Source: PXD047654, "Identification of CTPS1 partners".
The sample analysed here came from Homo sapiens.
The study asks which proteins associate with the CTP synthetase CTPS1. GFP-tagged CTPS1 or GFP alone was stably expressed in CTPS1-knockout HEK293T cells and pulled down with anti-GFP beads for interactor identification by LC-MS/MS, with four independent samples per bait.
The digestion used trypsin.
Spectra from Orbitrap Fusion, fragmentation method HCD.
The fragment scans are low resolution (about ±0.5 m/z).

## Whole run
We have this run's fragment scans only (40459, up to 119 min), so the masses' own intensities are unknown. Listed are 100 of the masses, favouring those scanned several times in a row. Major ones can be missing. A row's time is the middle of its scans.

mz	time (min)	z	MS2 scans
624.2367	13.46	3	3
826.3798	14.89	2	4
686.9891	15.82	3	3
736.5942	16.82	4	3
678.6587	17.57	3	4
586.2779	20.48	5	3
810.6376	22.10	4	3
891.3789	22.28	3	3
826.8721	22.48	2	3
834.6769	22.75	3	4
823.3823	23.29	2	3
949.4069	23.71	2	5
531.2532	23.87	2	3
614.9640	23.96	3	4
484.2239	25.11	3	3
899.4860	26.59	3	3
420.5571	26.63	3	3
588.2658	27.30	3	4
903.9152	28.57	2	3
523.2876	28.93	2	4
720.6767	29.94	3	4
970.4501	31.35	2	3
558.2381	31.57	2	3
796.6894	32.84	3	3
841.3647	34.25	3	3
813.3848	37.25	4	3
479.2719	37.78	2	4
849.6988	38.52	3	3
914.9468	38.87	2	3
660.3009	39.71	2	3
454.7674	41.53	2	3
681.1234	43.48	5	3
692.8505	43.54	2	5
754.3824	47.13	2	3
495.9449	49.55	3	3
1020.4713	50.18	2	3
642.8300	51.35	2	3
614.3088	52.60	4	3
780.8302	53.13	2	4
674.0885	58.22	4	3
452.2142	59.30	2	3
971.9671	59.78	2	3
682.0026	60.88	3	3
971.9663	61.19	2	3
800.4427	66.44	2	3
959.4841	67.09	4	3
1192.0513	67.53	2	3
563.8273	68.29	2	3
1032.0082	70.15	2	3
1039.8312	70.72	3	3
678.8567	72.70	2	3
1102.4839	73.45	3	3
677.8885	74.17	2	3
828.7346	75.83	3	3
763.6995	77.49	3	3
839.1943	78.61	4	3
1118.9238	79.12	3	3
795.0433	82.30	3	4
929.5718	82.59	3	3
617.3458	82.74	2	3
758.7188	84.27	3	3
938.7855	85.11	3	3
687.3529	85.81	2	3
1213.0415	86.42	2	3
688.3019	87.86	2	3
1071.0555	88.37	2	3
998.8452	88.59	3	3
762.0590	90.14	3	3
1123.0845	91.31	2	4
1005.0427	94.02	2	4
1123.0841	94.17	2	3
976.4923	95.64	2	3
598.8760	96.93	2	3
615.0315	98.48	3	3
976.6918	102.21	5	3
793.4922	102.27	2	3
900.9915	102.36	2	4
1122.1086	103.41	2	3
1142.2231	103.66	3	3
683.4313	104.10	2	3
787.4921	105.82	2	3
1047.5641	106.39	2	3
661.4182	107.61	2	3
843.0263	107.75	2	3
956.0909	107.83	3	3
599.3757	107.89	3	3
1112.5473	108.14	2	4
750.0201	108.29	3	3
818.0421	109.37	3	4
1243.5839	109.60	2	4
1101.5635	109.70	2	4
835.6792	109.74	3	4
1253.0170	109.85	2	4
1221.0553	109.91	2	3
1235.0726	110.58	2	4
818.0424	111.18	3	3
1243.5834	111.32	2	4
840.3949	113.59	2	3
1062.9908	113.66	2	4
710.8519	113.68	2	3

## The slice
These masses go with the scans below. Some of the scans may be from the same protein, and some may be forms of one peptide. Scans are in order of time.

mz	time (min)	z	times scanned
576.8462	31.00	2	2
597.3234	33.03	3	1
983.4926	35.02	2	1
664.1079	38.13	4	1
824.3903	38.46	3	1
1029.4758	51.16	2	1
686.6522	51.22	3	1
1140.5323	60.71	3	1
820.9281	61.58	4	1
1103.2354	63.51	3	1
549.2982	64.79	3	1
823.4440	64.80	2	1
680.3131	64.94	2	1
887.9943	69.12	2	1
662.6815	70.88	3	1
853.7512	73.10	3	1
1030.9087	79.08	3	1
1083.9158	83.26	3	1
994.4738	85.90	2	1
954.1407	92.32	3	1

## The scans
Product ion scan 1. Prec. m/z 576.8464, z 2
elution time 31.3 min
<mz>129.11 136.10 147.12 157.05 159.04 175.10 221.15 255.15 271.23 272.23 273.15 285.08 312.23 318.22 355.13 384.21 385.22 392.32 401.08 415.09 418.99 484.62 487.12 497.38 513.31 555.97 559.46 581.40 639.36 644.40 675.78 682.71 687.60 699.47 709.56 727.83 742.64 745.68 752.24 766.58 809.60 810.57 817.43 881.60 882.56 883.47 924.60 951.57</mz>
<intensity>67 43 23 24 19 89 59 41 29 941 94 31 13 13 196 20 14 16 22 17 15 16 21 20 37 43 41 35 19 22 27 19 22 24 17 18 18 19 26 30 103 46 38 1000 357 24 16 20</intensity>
Rank 1: IQLREQLPR - 90%
From: rRNA-processing protein UTP23 homolog (UTP23, Q9BRU9)
Ions assigned: y1 = 175.10; y2 = 272.23; y4 = 513.31; b3 = 355.13; b7 = 881.60; y1-H2O = 157.05; y2-NH3 = 255.15; b7 M+1 = 882.56

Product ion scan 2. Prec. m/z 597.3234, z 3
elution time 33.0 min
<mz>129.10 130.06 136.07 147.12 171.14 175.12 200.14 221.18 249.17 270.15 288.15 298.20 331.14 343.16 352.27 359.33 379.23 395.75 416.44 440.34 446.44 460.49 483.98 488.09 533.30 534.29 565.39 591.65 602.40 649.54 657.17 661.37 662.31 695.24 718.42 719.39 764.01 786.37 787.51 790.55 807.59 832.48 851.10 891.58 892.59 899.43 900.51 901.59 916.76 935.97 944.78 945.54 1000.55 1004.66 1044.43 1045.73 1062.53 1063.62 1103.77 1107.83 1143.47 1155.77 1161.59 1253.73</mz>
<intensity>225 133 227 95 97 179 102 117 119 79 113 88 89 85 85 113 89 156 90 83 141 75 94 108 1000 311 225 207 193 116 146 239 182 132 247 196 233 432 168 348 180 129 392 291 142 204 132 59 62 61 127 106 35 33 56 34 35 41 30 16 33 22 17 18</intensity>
Rank 1: RQEEWGLTSTSVLKR - 99%
From: R3H and coiled-coil domain-containing protein 1 (R3HCC1, Q9Y3T6)
Ions assigned: y1 = 175.12; y3 = 416.44; y5 = 602.40; y6++ = 352.27; y7 = 790.55; y7++ = 395.75; y8 = 891.58; y8++ = 446.44; y8+++ = 298.20; y9 = 1004.66; b6 = 786.37; b7 = 899.43; b8 = 1000.55; a1 = 129.10; prec-H2O+++ = 591.65; b6 M+1 = 787.51; y8 M+1 = 892.59; b7 M+1 = 900.51

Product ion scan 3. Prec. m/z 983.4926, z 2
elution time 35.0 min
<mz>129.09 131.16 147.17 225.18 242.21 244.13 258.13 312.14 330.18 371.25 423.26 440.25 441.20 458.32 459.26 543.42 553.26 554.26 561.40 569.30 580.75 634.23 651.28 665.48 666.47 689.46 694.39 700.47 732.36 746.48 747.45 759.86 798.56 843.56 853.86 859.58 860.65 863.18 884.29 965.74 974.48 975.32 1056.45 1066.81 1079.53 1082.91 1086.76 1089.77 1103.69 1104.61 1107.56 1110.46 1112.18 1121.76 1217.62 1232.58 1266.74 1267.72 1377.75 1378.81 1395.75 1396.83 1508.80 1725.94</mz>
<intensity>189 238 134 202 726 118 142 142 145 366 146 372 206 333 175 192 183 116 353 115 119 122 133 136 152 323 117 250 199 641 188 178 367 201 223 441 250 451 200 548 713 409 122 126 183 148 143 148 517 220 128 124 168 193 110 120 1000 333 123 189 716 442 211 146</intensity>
Rank 1: LQESIEYEDLGKNNSVK - 99%
From: General transcription factor IIH subunit 1 (GTF2H1, P32780)
Ions assigned: y1 = 147.17; y5 = 561.40; y6 = 689.46; y7 = 746.48; y8 = 859.58; y10 = 1103.69; y11 = 1266.74; y11++ = 634.23; y12 = 1395.75; y13 = 1508.80; y14++ = 798.56; y15++ = 863.18; b2 = 242.21; b3 = 371.25; b4 = 458.32; b6 = 700.47; b9 = 1107.56; y1-H2O = 129.09; y12-NH3 = 1378.81; b2-NH3 = 225.18; b4-H2O = 440.25; b5-H2O = 553.26; a9 = 1079.53; y12-H2O or a12 = 1377.75; y7 M+1 = 747.45; y8 M+1 = 860.65; y10 M+1 = 1104.61; y11 M+1 = 1267.72; y12 M+1 = 1396.83

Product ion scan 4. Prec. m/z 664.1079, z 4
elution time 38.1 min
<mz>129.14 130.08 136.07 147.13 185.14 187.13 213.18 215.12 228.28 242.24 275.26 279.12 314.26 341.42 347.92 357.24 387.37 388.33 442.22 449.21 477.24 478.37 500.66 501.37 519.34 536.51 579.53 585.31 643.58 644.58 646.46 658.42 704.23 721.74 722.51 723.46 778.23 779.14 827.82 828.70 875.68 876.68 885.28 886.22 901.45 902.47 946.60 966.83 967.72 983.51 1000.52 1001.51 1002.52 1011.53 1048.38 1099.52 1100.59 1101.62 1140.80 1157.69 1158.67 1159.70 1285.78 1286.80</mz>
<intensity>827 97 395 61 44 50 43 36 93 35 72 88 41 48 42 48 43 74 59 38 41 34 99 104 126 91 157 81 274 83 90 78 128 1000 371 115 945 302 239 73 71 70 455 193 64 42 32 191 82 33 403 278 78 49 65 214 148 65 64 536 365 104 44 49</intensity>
Rank 1: VKETTYYDVLGVKPNATQEELKK - 99%
From: DnaJ homolog subfamily A member 1 (DNAJA1, P31689)
Ions assigned: y1 = 147.13; y2 = 275.26; y3 = 388.33; y5 = 646.46; y7 = 875.68; y8 = 946.60; y10 = 1157.69; y10++ = 579.53; y11 = 1285.78; y11++ = 643.58; y13++ = 721.74; y14++ = 778.23; y14+++ = 519.34; y15++ = 827.82; y16++ = 885.28; y17++ = 966.83; y18++ = 1048.38; b2 = 228.28; b3 = 357.24; b8 = 1000.52; b8++ = 500.66; b9 = 1099.52; y1-H2O = 129.14; b8-NH3 = 983.51; imm(Y) = 136.07; b8 M+1 = 1001.51; b9 M+1 = 1100.59; y10 M+1 = 1158.67

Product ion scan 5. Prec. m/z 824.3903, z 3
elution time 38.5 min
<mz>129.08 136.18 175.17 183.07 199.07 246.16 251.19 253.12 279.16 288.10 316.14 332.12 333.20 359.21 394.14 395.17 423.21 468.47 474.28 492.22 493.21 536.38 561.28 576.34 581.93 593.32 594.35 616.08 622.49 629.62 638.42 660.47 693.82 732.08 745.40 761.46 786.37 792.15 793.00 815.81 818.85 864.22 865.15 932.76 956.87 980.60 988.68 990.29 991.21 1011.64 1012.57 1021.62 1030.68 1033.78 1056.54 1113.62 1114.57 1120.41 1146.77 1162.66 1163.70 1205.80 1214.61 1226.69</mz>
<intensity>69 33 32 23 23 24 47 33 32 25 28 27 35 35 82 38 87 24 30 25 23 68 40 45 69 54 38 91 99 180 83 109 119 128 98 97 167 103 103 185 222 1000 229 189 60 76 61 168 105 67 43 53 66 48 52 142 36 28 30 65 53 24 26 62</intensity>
Rank 1: DYDVDHPGEADSVLRGGSQVQAR - 99%
From: SURP and G-patch domain-containing protein 2 (SUGP2, Q8IX01)
Ions assigned: y1 = 175.17; y2 = 246.16; y10++ = 536.38; y12++ = 629.62; y16++ = 815.81; y18++ = 932.76; y19++ = 990.29; y19+++ = 660.47; y21+++ = 732.08; y22+++ = 786.37; b2 = 279.16; b3 = 394.14; b11 = 1214.61; b21++ = 1113.62; a2 = 251.19; y7 or b6 = 745.40; y17++ or b16++ = 864.22; imm(Y) = 136.18

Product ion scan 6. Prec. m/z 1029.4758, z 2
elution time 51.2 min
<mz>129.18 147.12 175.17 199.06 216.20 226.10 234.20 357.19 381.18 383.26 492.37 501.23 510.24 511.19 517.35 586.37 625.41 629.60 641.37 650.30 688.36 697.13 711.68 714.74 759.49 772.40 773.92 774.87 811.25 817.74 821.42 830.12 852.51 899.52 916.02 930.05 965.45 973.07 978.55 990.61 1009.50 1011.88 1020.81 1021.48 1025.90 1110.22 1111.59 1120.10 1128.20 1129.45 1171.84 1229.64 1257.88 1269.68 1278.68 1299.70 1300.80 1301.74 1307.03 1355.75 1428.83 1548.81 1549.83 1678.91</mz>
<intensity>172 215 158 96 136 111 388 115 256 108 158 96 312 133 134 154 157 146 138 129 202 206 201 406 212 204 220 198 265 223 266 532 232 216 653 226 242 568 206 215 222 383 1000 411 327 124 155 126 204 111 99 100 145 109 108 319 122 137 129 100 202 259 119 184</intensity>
Rank 1: LNGDTEEGFNRLSDEFSK - 99%
From: ATP-dependent RNA helicase DDX50 (DDX50, Q9BQ39)
Ions assigned: y1 = 147.12; y2 = 234.20; y3 = 381.18; y4 = 510.24; y5 = 625.41; y11 = 1299.70; y11++ = 650.30; y12 = 1428.83; y12++ = 714.74; y14++ = 830.12; y16++ = 916.02; y17++ = 973.07; b5 = 501.23; b7 = 759.49; b14 = 1548.81; y1-H2O = 129.18; y2-H2O = 216.20; y4-H2O = 492.37; b4-NH3 = 383.26; prec-H2O++ = 1020.81; y4 M+1 = 511.19; y11 M+1 = 1300.80; b14 M+1 = 1549.83

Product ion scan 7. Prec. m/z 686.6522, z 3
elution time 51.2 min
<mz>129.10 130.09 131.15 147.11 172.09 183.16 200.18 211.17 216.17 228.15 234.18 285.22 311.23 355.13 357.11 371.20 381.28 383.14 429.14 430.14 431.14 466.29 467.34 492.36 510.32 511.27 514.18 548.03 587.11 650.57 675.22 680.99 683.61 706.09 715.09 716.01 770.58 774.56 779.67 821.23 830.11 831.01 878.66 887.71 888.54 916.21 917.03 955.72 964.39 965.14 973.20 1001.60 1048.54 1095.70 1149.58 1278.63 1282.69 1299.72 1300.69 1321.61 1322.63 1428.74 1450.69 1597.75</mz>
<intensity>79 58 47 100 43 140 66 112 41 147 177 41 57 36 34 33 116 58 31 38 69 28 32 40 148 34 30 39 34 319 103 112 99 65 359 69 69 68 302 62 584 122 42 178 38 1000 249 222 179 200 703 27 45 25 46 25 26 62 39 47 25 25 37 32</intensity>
The same neutral mass as scan 6, at another charge and at about the same time. The peaks in common include that scan's y4, y11, y11++, y12, y12++, y14++, y16++ and y17++.
Rank 1: LNGDTEEGFNRLSDEFSK - 99%
From: ATP-dependent RNA helicase DDX50 (DDX50, Q9BQ39)
Ions assigned: y1 = 147.11; y2 = 234.18; y3 = 381.28; y4 = 510.32; y9 = 1095.70; y11 = 1299.72; y11++ = 650.57; y12 = 1428.74; y12++ = 715.09; y13++ = 779.67; y14++ = 830.11; y15++ = 887.71; y16++ = 916.21; y17++ = 973.20; b2 = 228.15; b3 = 285.22; y1-H2O = 129.10; y2-H2O = 216.17; y4-H2O = 492.36; y11-NH3 = 1282.69; y13-H2O++ = 770.58; b2-NH3 = 211.17; b4-NH3 = 383.14; a2 = 200.18; prec-H2O+++ = 680.99; y4 M+1 = 511.27; y11 M+1 = 1300.69

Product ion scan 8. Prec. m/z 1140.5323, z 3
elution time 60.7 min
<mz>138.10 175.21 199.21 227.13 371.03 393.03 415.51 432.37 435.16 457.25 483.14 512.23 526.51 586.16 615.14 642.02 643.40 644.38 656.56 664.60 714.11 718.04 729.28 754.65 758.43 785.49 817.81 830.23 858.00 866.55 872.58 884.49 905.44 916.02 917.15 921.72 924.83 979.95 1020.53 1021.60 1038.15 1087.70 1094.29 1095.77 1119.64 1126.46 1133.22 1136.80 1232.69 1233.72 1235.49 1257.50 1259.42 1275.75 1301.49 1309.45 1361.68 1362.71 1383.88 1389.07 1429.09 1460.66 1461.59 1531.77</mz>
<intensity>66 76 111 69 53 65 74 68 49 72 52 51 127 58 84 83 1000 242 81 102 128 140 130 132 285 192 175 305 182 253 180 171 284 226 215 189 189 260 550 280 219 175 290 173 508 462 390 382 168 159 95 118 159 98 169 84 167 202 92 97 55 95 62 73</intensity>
Rank 1: LLPERKEVEETDEM[+15.9949]DQ[+0.9840]VELVDFDPNQER - 45%; else LLPERKEVEETDEM[+15.9949]DQVELVDFDPNQER isolated at M+1 - 20%; else LLPER[+0.9840]KEVEETDEM[+15.9949]DQVELVDFDPNQER - 10%
From: DnaJ homolog subfamily A member 1 (DNAJA1, P31689), if the peptide is right
Ions assigned (first sequence): y1 = 175.21; y3 = 432.37; y5 = 643.40; y6 = 758.43; y7 = 905.44; y8 = 1020.53; y9 = 1119.64; y10 = 1232.69; y11 = 1361.68; y12 = 1460.66; b7 = 866.55; b15++ = 916.02; b23++ = 1389.07; a2 = 199.21; y5 M+1 = 644.38; y8 M+1 = 1021.60; y10 M+1 = 1233.72; y12 M+1 = 1461.59

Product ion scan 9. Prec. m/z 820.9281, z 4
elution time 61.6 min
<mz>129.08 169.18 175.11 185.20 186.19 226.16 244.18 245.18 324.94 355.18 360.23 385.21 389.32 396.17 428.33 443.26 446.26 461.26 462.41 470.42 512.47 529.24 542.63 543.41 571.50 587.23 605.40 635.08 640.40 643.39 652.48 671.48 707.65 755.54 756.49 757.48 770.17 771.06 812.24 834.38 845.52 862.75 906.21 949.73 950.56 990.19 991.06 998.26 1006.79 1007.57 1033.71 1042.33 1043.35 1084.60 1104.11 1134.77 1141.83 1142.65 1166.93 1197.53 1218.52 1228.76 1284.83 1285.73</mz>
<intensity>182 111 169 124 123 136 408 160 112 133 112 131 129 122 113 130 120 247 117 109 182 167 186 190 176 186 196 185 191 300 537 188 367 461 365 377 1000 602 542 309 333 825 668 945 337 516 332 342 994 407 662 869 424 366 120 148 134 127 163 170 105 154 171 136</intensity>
Rank 1: KNFAPGETPAAIANSSGQPYQPLREVLPGNR isolated at M+1 - 75%; else KNFAPGETPAAIANSSGQPYQ[+0.9840]PLREVLPGNR - 10%; else KNFAPGETPAAIANSSGQPYQPLREVLPGN[+0.9840]R - 5%
The extra dalton could be deamidation or an isotope peak.
From: Spermatogenesis-associated serine-rich protein 2 (SPATS2, Q86XZ4)
Ions assigned (first sequence): y1 = 175.11; y4 = 443.26; y15++ = 862.75; y16++ = 906.21; y17++ = 949.73; y18++ = 1006.79; y18+++ = 671.48; y19++ = 1042.33; y23++ = 1218.52; b4 = 461.26; b8 = 845.52; b11 = 1084.60; b11++ = 542.63; b12 = 1197.53; b13++ = 635.08; b2-NH3 = 226.16; y13++ or b16-H2O++ = 770.17

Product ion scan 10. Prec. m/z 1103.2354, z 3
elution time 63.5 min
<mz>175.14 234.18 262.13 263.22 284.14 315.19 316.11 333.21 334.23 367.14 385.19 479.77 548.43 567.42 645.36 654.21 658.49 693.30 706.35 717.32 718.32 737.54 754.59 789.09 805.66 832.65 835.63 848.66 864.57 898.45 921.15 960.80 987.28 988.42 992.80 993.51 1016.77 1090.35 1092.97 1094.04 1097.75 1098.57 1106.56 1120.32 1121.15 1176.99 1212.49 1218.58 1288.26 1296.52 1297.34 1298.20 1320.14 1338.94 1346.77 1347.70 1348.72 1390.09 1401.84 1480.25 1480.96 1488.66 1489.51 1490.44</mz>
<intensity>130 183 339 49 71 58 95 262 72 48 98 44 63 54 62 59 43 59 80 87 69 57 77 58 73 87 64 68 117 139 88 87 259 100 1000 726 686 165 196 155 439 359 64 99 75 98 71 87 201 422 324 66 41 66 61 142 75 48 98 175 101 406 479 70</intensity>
Rank 1: NFAPGETPAAIANSSGQPYQPLREVLPGNRR - 90%
From: Spermatogenesis-associated serine-rich protein 2 (SPATS2, Q86XZ4)
Ions assigned: y1 = 175.14; y20++ = 1120.32; y21++ = 1176.99; y22++ = 1212.49; y24++ = 1296.52; y24+++ = 864.57; y25+++ = 898.45; y28++ = 1488.66; b2 = 262.13; b3 = 333.21; b7 = 717.32; b22++ = 1106.56; b29++ = 1489.51; b3-H2O = 315.19; b3-NH3 = 316.11; a2 = 234.18; y28+++ or b20-H2O++ = 992.80

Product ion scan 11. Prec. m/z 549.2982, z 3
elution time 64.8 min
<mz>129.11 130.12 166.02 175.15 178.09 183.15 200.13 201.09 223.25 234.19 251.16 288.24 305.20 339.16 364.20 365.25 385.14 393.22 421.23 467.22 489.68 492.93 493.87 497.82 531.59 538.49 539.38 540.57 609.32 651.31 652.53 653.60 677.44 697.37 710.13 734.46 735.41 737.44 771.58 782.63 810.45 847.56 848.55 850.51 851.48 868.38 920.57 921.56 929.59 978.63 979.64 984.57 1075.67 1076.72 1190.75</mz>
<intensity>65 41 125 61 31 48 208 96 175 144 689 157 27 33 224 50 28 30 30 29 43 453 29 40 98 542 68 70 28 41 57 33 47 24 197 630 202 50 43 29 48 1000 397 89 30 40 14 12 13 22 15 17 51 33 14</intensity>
Rank 1: NLDIDPKLQEYLGK - 99%
From: La-related protein 1 (LARP1, Q6PKG0)
Ions assigned: y5 = 609.32; y5++ = 305.20; y6 = 737.44; y7 = 850.51; y8 = 978.63; y8++ = 489.68; y9 = 1075.67; y9++ = 538.49; y10 = 1190.75; y11++ = 652.53; y12++ = 710.13; y1-H2O = 129.11; b6-NH3 = 651.31; a2 = 200.13; y7 M+1 = 851.48; y8 M+1 = 979.64; y9 M+1 = 1076.72

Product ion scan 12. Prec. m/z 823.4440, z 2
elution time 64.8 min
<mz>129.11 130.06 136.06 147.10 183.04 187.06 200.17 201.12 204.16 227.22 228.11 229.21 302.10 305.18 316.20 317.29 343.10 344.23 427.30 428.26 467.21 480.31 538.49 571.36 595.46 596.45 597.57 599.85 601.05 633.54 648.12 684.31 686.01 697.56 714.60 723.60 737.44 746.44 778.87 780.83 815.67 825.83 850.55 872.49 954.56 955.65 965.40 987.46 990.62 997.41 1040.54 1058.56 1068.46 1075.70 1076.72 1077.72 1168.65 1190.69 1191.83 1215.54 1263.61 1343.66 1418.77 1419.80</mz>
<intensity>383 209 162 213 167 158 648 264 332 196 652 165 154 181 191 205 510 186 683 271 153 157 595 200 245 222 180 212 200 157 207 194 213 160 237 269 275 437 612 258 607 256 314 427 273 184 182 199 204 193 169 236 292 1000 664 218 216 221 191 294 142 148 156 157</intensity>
Same neutral mass as scan 11, in a different charge state and at about the same time. Shared peaks include scan 11's y6, y7, y9, y9++ and y10.
Rank 1: NLDIDPKLQEYLGK - 99%
From: La-related protein 1 (LARP1, Q6PKG0)
Ions assigned: y1 = 147.10; y2 = 204.16; y3 = 317.29; y4 = 480.31; y6 = 737.44; y7 = 850.55; y9 = 1075.70; y9++ = 538.49; y10 = 1190.69; y12 = 1418.77; b2 = 228.11; b3 = 343.10; b5 = 571.36; y1-H2O = 129.11; y2-NH3 = 187.06; a2 = 200.17; imm(Y) = 136.06; y9 M+1 = 1076.72; y10 M+1 = 1191.83; y12 M+1 = 1419.80

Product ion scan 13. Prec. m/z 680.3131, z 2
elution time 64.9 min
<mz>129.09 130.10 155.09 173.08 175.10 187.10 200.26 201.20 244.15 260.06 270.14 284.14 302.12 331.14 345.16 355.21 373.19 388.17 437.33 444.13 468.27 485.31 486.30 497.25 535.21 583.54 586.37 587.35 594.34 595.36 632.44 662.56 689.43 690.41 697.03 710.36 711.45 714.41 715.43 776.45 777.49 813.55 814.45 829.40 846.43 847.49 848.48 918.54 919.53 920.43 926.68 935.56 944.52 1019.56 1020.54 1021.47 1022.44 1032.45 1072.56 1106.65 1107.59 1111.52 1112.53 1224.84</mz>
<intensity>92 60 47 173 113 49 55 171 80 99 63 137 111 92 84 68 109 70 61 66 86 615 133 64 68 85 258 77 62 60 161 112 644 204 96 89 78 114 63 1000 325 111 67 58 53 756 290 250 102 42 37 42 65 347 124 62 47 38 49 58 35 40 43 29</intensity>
Rank 1: unknown

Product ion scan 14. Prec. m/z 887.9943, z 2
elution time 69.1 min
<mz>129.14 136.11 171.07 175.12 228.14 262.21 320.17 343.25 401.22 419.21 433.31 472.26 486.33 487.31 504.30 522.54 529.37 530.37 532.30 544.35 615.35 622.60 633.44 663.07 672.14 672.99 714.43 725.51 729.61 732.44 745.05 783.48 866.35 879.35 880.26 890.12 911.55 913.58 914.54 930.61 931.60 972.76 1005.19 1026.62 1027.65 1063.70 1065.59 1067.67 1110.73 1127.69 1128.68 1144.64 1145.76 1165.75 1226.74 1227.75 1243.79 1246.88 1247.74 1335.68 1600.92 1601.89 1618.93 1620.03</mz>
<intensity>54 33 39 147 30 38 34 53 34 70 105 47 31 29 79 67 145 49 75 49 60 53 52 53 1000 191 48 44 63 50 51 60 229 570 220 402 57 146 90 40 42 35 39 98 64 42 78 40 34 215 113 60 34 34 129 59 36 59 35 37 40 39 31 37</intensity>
Rank 1: IGFDVVTLSGTRGPLSR - 99%
From: Cancer-related nucleoside-triphosphatase (NTPCR, Q9BSD7)
Ions assigned: y1 = 175.12; y2 = 262.21; y4 = 472.26; y5 = 529.37; y9 = 930.61; y10++ = 522.54; y11 = 1144.64; y12 = 1243.79; y12++ = 622.60; y13++ = 672.14; y14++ = 729.61; b2 = 171.07; b4 = 433.31; b5 = 532.30; b7 = 732.44; b16 = 1600.92; y9-NH3 = 913.58; y10-NH3 = 1026.62; y11-NH3 = 1127.69; y12-NH3 = 1226.74; b7-H2O = 714.43; a5 = 504.30; prec-H2O++ = 879.35; y5 M+1 = 530.37; y10-NH3 M+1 = 1027.65; y11-NH3 M+1 = 1128.68; y11 M+1 = 1145.76; y12-NH3 M+1 = 1227.75; b16 M+1 = 1601.89

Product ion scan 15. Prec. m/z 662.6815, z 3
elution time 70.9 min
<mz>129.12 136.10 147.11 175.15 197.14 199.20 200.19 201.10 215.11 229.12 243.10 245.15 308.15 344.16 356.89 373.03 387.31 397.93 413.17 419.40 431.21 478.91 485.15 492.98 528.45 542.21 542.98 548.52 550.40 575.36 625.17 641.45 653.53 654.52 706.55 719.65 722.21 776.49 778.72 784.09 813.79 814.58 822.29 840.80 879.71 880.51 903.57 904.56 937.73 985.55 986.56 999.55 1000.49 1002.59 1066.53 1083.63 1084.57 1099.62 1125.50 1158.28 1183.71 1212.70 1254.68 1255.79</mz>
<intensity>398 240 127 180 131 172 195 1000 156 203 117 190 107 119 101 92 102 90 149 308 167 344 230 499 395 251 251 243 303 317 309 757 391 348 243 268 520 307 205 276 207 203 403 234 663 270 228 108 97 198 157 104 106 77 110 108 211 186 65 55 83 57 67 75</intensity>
Rank 1: DLDSLHRFVLSQAKDEL - 99%
From: Thioredoxin domain-containing protein 5 (TXNDC5, Q8NBS9)
Ions assigned: y8 = 903.57; y9 = 1002.59; y11++ = 653.53; y12++ = 722.21; y13++ = 778.72; y14++ = 822.29; y14+++ = 548.52; y15++ = 879.71; b2 = 229.12; b3 = 344.16; b4 = 431.21; b7++ = 419.40; b8++ = 492.98; b9 = 1083.63; b9++ = 542.21; b12++ = 706.55; y2-H2O = 243.10; y9-NH3 = 985.55; b4-H2O = 413.17; a2 = 201.10; y5 or y10++ = 575.36; y8 M+1 = 904.56; y9-NH3 M+1 = 986.56

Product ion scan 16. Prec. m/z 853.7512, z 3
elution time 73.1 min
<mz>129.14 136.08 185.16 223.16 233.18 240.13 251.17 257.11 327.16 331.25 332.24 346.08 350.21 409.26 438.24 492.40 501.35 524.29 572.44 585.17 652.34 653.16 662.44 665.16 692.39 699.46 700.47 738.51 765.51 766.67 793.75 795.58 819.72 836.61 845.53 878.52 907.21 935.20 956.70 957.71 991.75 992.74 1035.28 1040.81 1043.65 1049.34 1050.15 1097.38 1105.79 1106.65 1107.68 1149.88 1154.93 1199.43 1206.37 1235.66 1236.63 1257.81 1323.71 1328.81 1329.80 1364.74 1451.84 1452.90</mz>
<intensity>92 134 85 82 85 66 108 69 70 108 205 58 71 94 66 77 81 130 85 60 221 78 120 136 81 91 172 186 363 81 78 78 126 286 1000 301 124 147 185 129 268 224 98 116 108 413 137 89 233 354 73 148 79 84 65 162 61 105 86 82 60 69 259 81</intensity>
Rank 1: YSVLNNDDYFADVSPLRATSPSK - 99%
From: Lysine-rich nucleolar protein 1 (KNOP1, Q1ED39)
Ions assigned: y3 = 331.25; y9 = 956.70; y10 = 1043.65; y12 = 1257.81; y13 = 1328.81; y13++ = 665.16; y14++ = 738.51; y17++ = 935.20; y19++ = 1049.34; y20++ = 1105.79; b2 = 251.17; b3 = 350.21; y1-H2O = 129.14; y5-H2O = 501.35; b2-H2O = 233.18; b3-H2O = 332.24; b12-H2O++ = 700.47; a2 = 223.16; imm(Y) = 136.08; y9 M+1 = 957.71; y13 M+1 = 1329.80

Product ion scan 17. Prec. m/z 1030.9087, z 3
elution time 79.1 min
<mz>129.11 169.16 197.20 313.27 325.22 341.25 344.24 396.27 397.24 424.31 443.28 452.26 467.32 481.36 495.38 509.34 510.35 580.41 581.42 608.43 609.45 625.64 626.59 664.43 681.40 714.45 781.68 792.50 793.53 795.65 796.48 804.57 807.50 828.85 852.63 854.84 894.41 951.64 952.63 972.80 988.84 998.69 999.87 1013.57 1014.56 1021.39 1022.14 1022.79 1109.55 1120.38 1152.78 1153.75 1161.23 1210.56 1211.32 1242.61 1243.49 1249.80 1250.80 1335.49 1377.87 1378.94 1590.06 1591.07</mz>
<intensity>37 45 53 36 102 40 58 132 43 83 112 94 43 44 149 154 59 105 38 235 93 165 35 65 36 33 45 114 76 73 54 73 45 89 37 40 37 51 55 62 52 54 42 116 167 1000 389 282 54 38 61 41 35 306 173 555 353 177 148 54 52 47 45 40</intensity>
Rank 1: VPVQALPM[+15.9949]VVPPQEPDKPPANVATTLPIR - 90%
From: Ankyrin repeat domain-containing protein 17 (ANKRD17, O75179)
Ions assigned: y11 = 1152.78; y12 = 1249.80; y12++ = 625.64; y13 = 1377.87; y15 = 1590.06; y15++ = 795.65; y18++ = 972.80; y19++ = 1021.39; y21++ = 1120.38; y23++ = 1242.61; y23+++ = 828.85; b2 = 197.20; b4 = 424.31; b5 = 495.38; b6 = 608.43; b9 = 951.64; y4-NH3 = 481.36; a2 = 169.16; a4 = 396.27; a6 = 580.41; a10 = 1022.79; b6 M+1 = 609.45; y11 M+1 = 1153.75; y12 M+1 = 1250.80; y13 M+1 = 1378.94; y15 M+1 = 1591.07

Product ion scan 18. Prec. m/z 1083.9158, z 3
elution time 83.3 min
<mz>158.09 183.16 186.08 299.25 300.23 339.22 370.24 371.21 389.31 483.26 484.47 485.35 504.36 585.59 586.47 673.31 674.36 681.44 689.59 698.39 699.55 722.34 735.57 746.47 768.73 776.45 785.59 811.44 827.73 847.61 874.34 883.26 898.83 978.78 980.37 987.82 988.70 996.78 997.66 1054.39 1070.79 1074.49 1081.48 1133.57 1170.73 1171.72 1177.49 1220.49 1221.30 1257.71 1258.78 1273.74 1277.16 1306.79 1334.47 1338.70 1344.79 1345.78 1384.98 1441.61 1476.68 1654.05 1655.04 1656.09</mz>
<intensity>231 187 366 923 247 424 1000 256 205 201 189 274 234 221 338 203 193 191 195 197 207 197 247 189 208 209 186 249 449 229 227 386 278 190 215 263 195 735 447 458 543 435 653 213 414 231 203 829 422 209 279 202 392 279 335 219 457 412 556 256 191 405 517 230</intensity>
Rank 1: NAIAITNISSSDAPLQPLVSSPSLQAAVDKNK - 99%
From: Stromal membrane-associated protein 1 (SMAP1, Q8IYB5)
Ions assigned: y3 = 389.31; y4 = 504.36; y11 = 1170.73; y12 = 1257.71; y13 = 1344.79; y16 = 1654.05; y16++ = 827.73; y19++ = 996.78; y22++ = 1133.57; y24++ = 1220.49; y25++ = 1277.16; y29++ = 1476.68; b2 = 186.08; b3 = 299.25; b4 = 370.24; b5 = 483.26; b7 = 698.39; b8 = 811.44; b13 = 1258.78; b17++ = 847.61; y19-H2O++ = 987.82; b7-NH3 = 681.44; b14-NH3 = 1338.70; a2 = 158.09; b4 M+1 = 371.21; y11 M+1 = 1171.72; y13 M+1 = 1345.78; y16 M+1 = 1655.04

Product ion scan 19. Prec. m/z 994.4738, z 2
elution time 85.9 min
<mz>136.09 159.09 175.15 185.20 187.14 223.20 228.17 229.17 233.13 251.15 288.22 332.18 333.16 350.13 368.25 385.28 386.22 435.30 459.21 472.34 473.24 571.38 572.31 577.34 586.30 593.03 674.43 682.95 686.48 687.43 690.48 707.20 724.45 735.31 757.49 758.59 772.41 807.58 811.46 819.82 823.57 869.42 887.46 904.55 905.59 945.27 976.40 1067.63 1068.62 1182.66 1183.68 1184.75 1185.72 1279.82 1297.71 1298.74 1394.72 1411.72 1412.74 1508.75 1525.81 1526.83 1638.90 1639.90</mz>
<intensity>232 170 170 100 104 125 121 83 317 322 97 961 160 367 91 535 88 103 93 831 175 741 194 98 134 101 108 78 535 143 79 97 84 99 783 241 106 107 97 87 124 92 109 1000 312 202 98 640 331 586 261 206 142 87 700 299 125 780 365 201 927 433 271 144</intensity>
Compared with scan 16, this peptide measures about 571.30 Da lighter. Recurring here: that scan's b2 and b3. Shifted by that mass: scan 16's y9 to 385.28 (y3 here), y10 to 472.34 (y4 here), y12 to 686.48 (y6 here), y13 to 757.49 (y7 here).
Rank 1: YSVLNNDDYFADVSPLR - 99%
From: Lysine-rich nucleolar protein 1 (KNOP1, Q1ED39)
Ions assigned: y1 = 175.15; y2 = 288.22; y3 = 385.28; y4 = 472.34; y5 = 571.38; y6 = 686.48; y7 = 757.49; y8 = 904.55; y9 = 1067.63; y10 = 1182.66; y11 = 1297.71; y12 = 1411.72; y13 = 1525.81; y14 = 1638.90; y15++ = 869.42; b2 = 251.15; b3 = 350.13; b5 = 577.34; y3-NH3 = 368.25; y8-NH3 = 887.46; y12-NH3 = 1394.72; y13-NH3 = 1508.75; b2-H2O = 233.13; b3-H2O = 332.18; b6-NH3 = 674.43; a2 = 223.20; a4 = 435.30; y3 M+1 = 386.22; y4 M+1 = 473.24; y5 M+1 = 572.31; y6 M+1 = 687.43; y7 M+1 = 758.59; y8 M+1 = 905.59; y9 M+1 = 1068.62; y10 M+1 = 1183.68; y11 M+1 = 1298.74; y12 M+1 = 1412.74; y13 M+1 = 1526.83; y14 M+1 = 1639.90

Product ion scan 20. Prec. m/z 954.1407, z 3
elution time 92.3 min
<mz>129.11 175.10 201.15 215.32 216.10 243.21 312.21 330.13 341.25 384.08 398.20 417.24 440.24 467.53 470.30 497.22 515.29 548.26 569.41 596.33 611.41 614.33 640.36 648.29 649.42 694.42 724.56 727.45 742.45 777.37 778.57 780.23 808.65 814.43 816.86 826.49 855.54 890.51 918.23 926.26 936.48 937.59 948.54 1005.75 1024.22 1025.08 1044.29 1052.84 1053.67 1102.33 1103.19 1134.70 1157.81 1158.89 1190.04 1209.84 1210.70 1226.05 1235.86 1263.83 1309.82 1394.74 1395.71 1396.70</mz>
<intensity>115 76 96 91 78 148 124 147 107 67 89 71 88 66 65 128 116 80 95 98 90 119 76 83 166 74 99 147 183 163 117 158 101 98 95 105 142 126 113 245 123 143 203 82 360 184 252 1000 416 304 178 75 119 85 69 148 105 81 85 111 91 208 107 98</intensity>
Rank 1: LESLSQVGPVNENVMEEDLKTMIER - 99%
From: Zinc finger protein 638 (ZNF638, Q14966)
Ions assigned: y1 = 175.10; y3 = 417.24; y4 = 548.26; y5 = 649.42; y6 = 777.37; y7 = 890.51; y8 = 1005.75; y9 = 1134.70; y10 = 1263.83; y11 = 1394.74; y15++ = 926.26; y17++ = 1024.22; y18++ = 1052.84; y19++ = 1102.33; y21++ = 1209.84; y23++ = 1309.82; b2 = 243.21; b3 = 330.13; b8 = 814.43; b3-H2O = 312.21; b6-H2O = 640.36; prec-H2O+++ = 948.54; y11 M+1 = 1395.71

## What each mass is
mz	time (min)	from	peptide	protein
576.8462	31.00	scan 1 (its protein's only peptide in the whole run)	IQLREQLPR	UTP23 (rests on one peptide)
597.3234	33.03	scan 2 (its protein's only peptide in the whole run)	RQEEWGLTSTSVLKR	R3HCC1 (rests on one peptide)
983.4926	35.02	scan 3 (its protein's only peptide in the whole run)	LQESIEYEDLGKNNSVK	GTF2H1 (rests on one peptide)
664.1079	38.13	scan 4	VKETTYYDVLGVKPNATQEELKK	DNAJA1
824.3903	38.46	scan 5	DYDVDHPGEADSVLRGGSQVQAR	SUGP2
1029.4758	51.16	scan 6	LNGDTEEGFNRLSDEFSK	DDX50
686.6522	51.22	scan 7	LNGDTEEGFNRLSDEFSK	DDX50
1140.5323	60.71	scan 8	LLPERKEVEETDEM[+15.9949]DQ[+0.9840]VELVDFDPNQER (only a guess)	DNAJA1, if the peptide is right
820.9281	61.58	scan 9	KNFAPGETPAAIANSSGQPYQPLREVLPGNR isolated at M+1 (uncertain)	SPATS2
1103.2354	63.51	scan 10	NFAPGETPAAIANSSGQPYQPLREVLPGNRR	SPATS2
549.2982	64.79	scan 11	NLDIDPKLQEYLGK	LARP1
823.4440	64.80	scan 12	NLDIDPKLQEYLGK	LARP1
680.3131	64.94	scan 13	unlabelled	-
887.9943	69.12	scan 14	IGFDVVTLSGTRGPLSR	NTPCR
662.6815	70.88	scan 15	DLDSLHRFVLSQAKDEL	TXNDC5
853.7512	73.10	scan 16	YSVLNNDDYFADVSPLRATSPSK	KNOP1
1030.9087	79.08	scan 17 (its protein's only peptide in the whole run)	VPVQALPM[+15.9949]VVPPQEPDKPPANVATTLPIR	ANKRD17 (rests on one peptide)
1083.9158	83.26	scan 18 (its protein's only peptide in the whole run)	NAIAITNISSSDAPLQPLVSSPSLQAAVDKNK	SMAP1 (rests on one peptide)
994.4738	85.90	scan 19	YSVLNNDDYFADVSPLR	KNOP1
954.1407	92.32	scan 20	LESLSQVGPVNENVMEEDLKTMIER	ZNF638

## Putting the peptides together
- Scans 9 and 10: 2 peptides of Spermatogenesis-associated serine-rich protein 2 (SPATS2, Q86XZ4). These scans cover residues 418-449 of its 545 residues.
- Scans 16 and 19: 2 peptides of Lysine-rich nucleolar protein 1 (KNOP1, Q1ED39). These scans cover residues 29-51 of its 458 residues.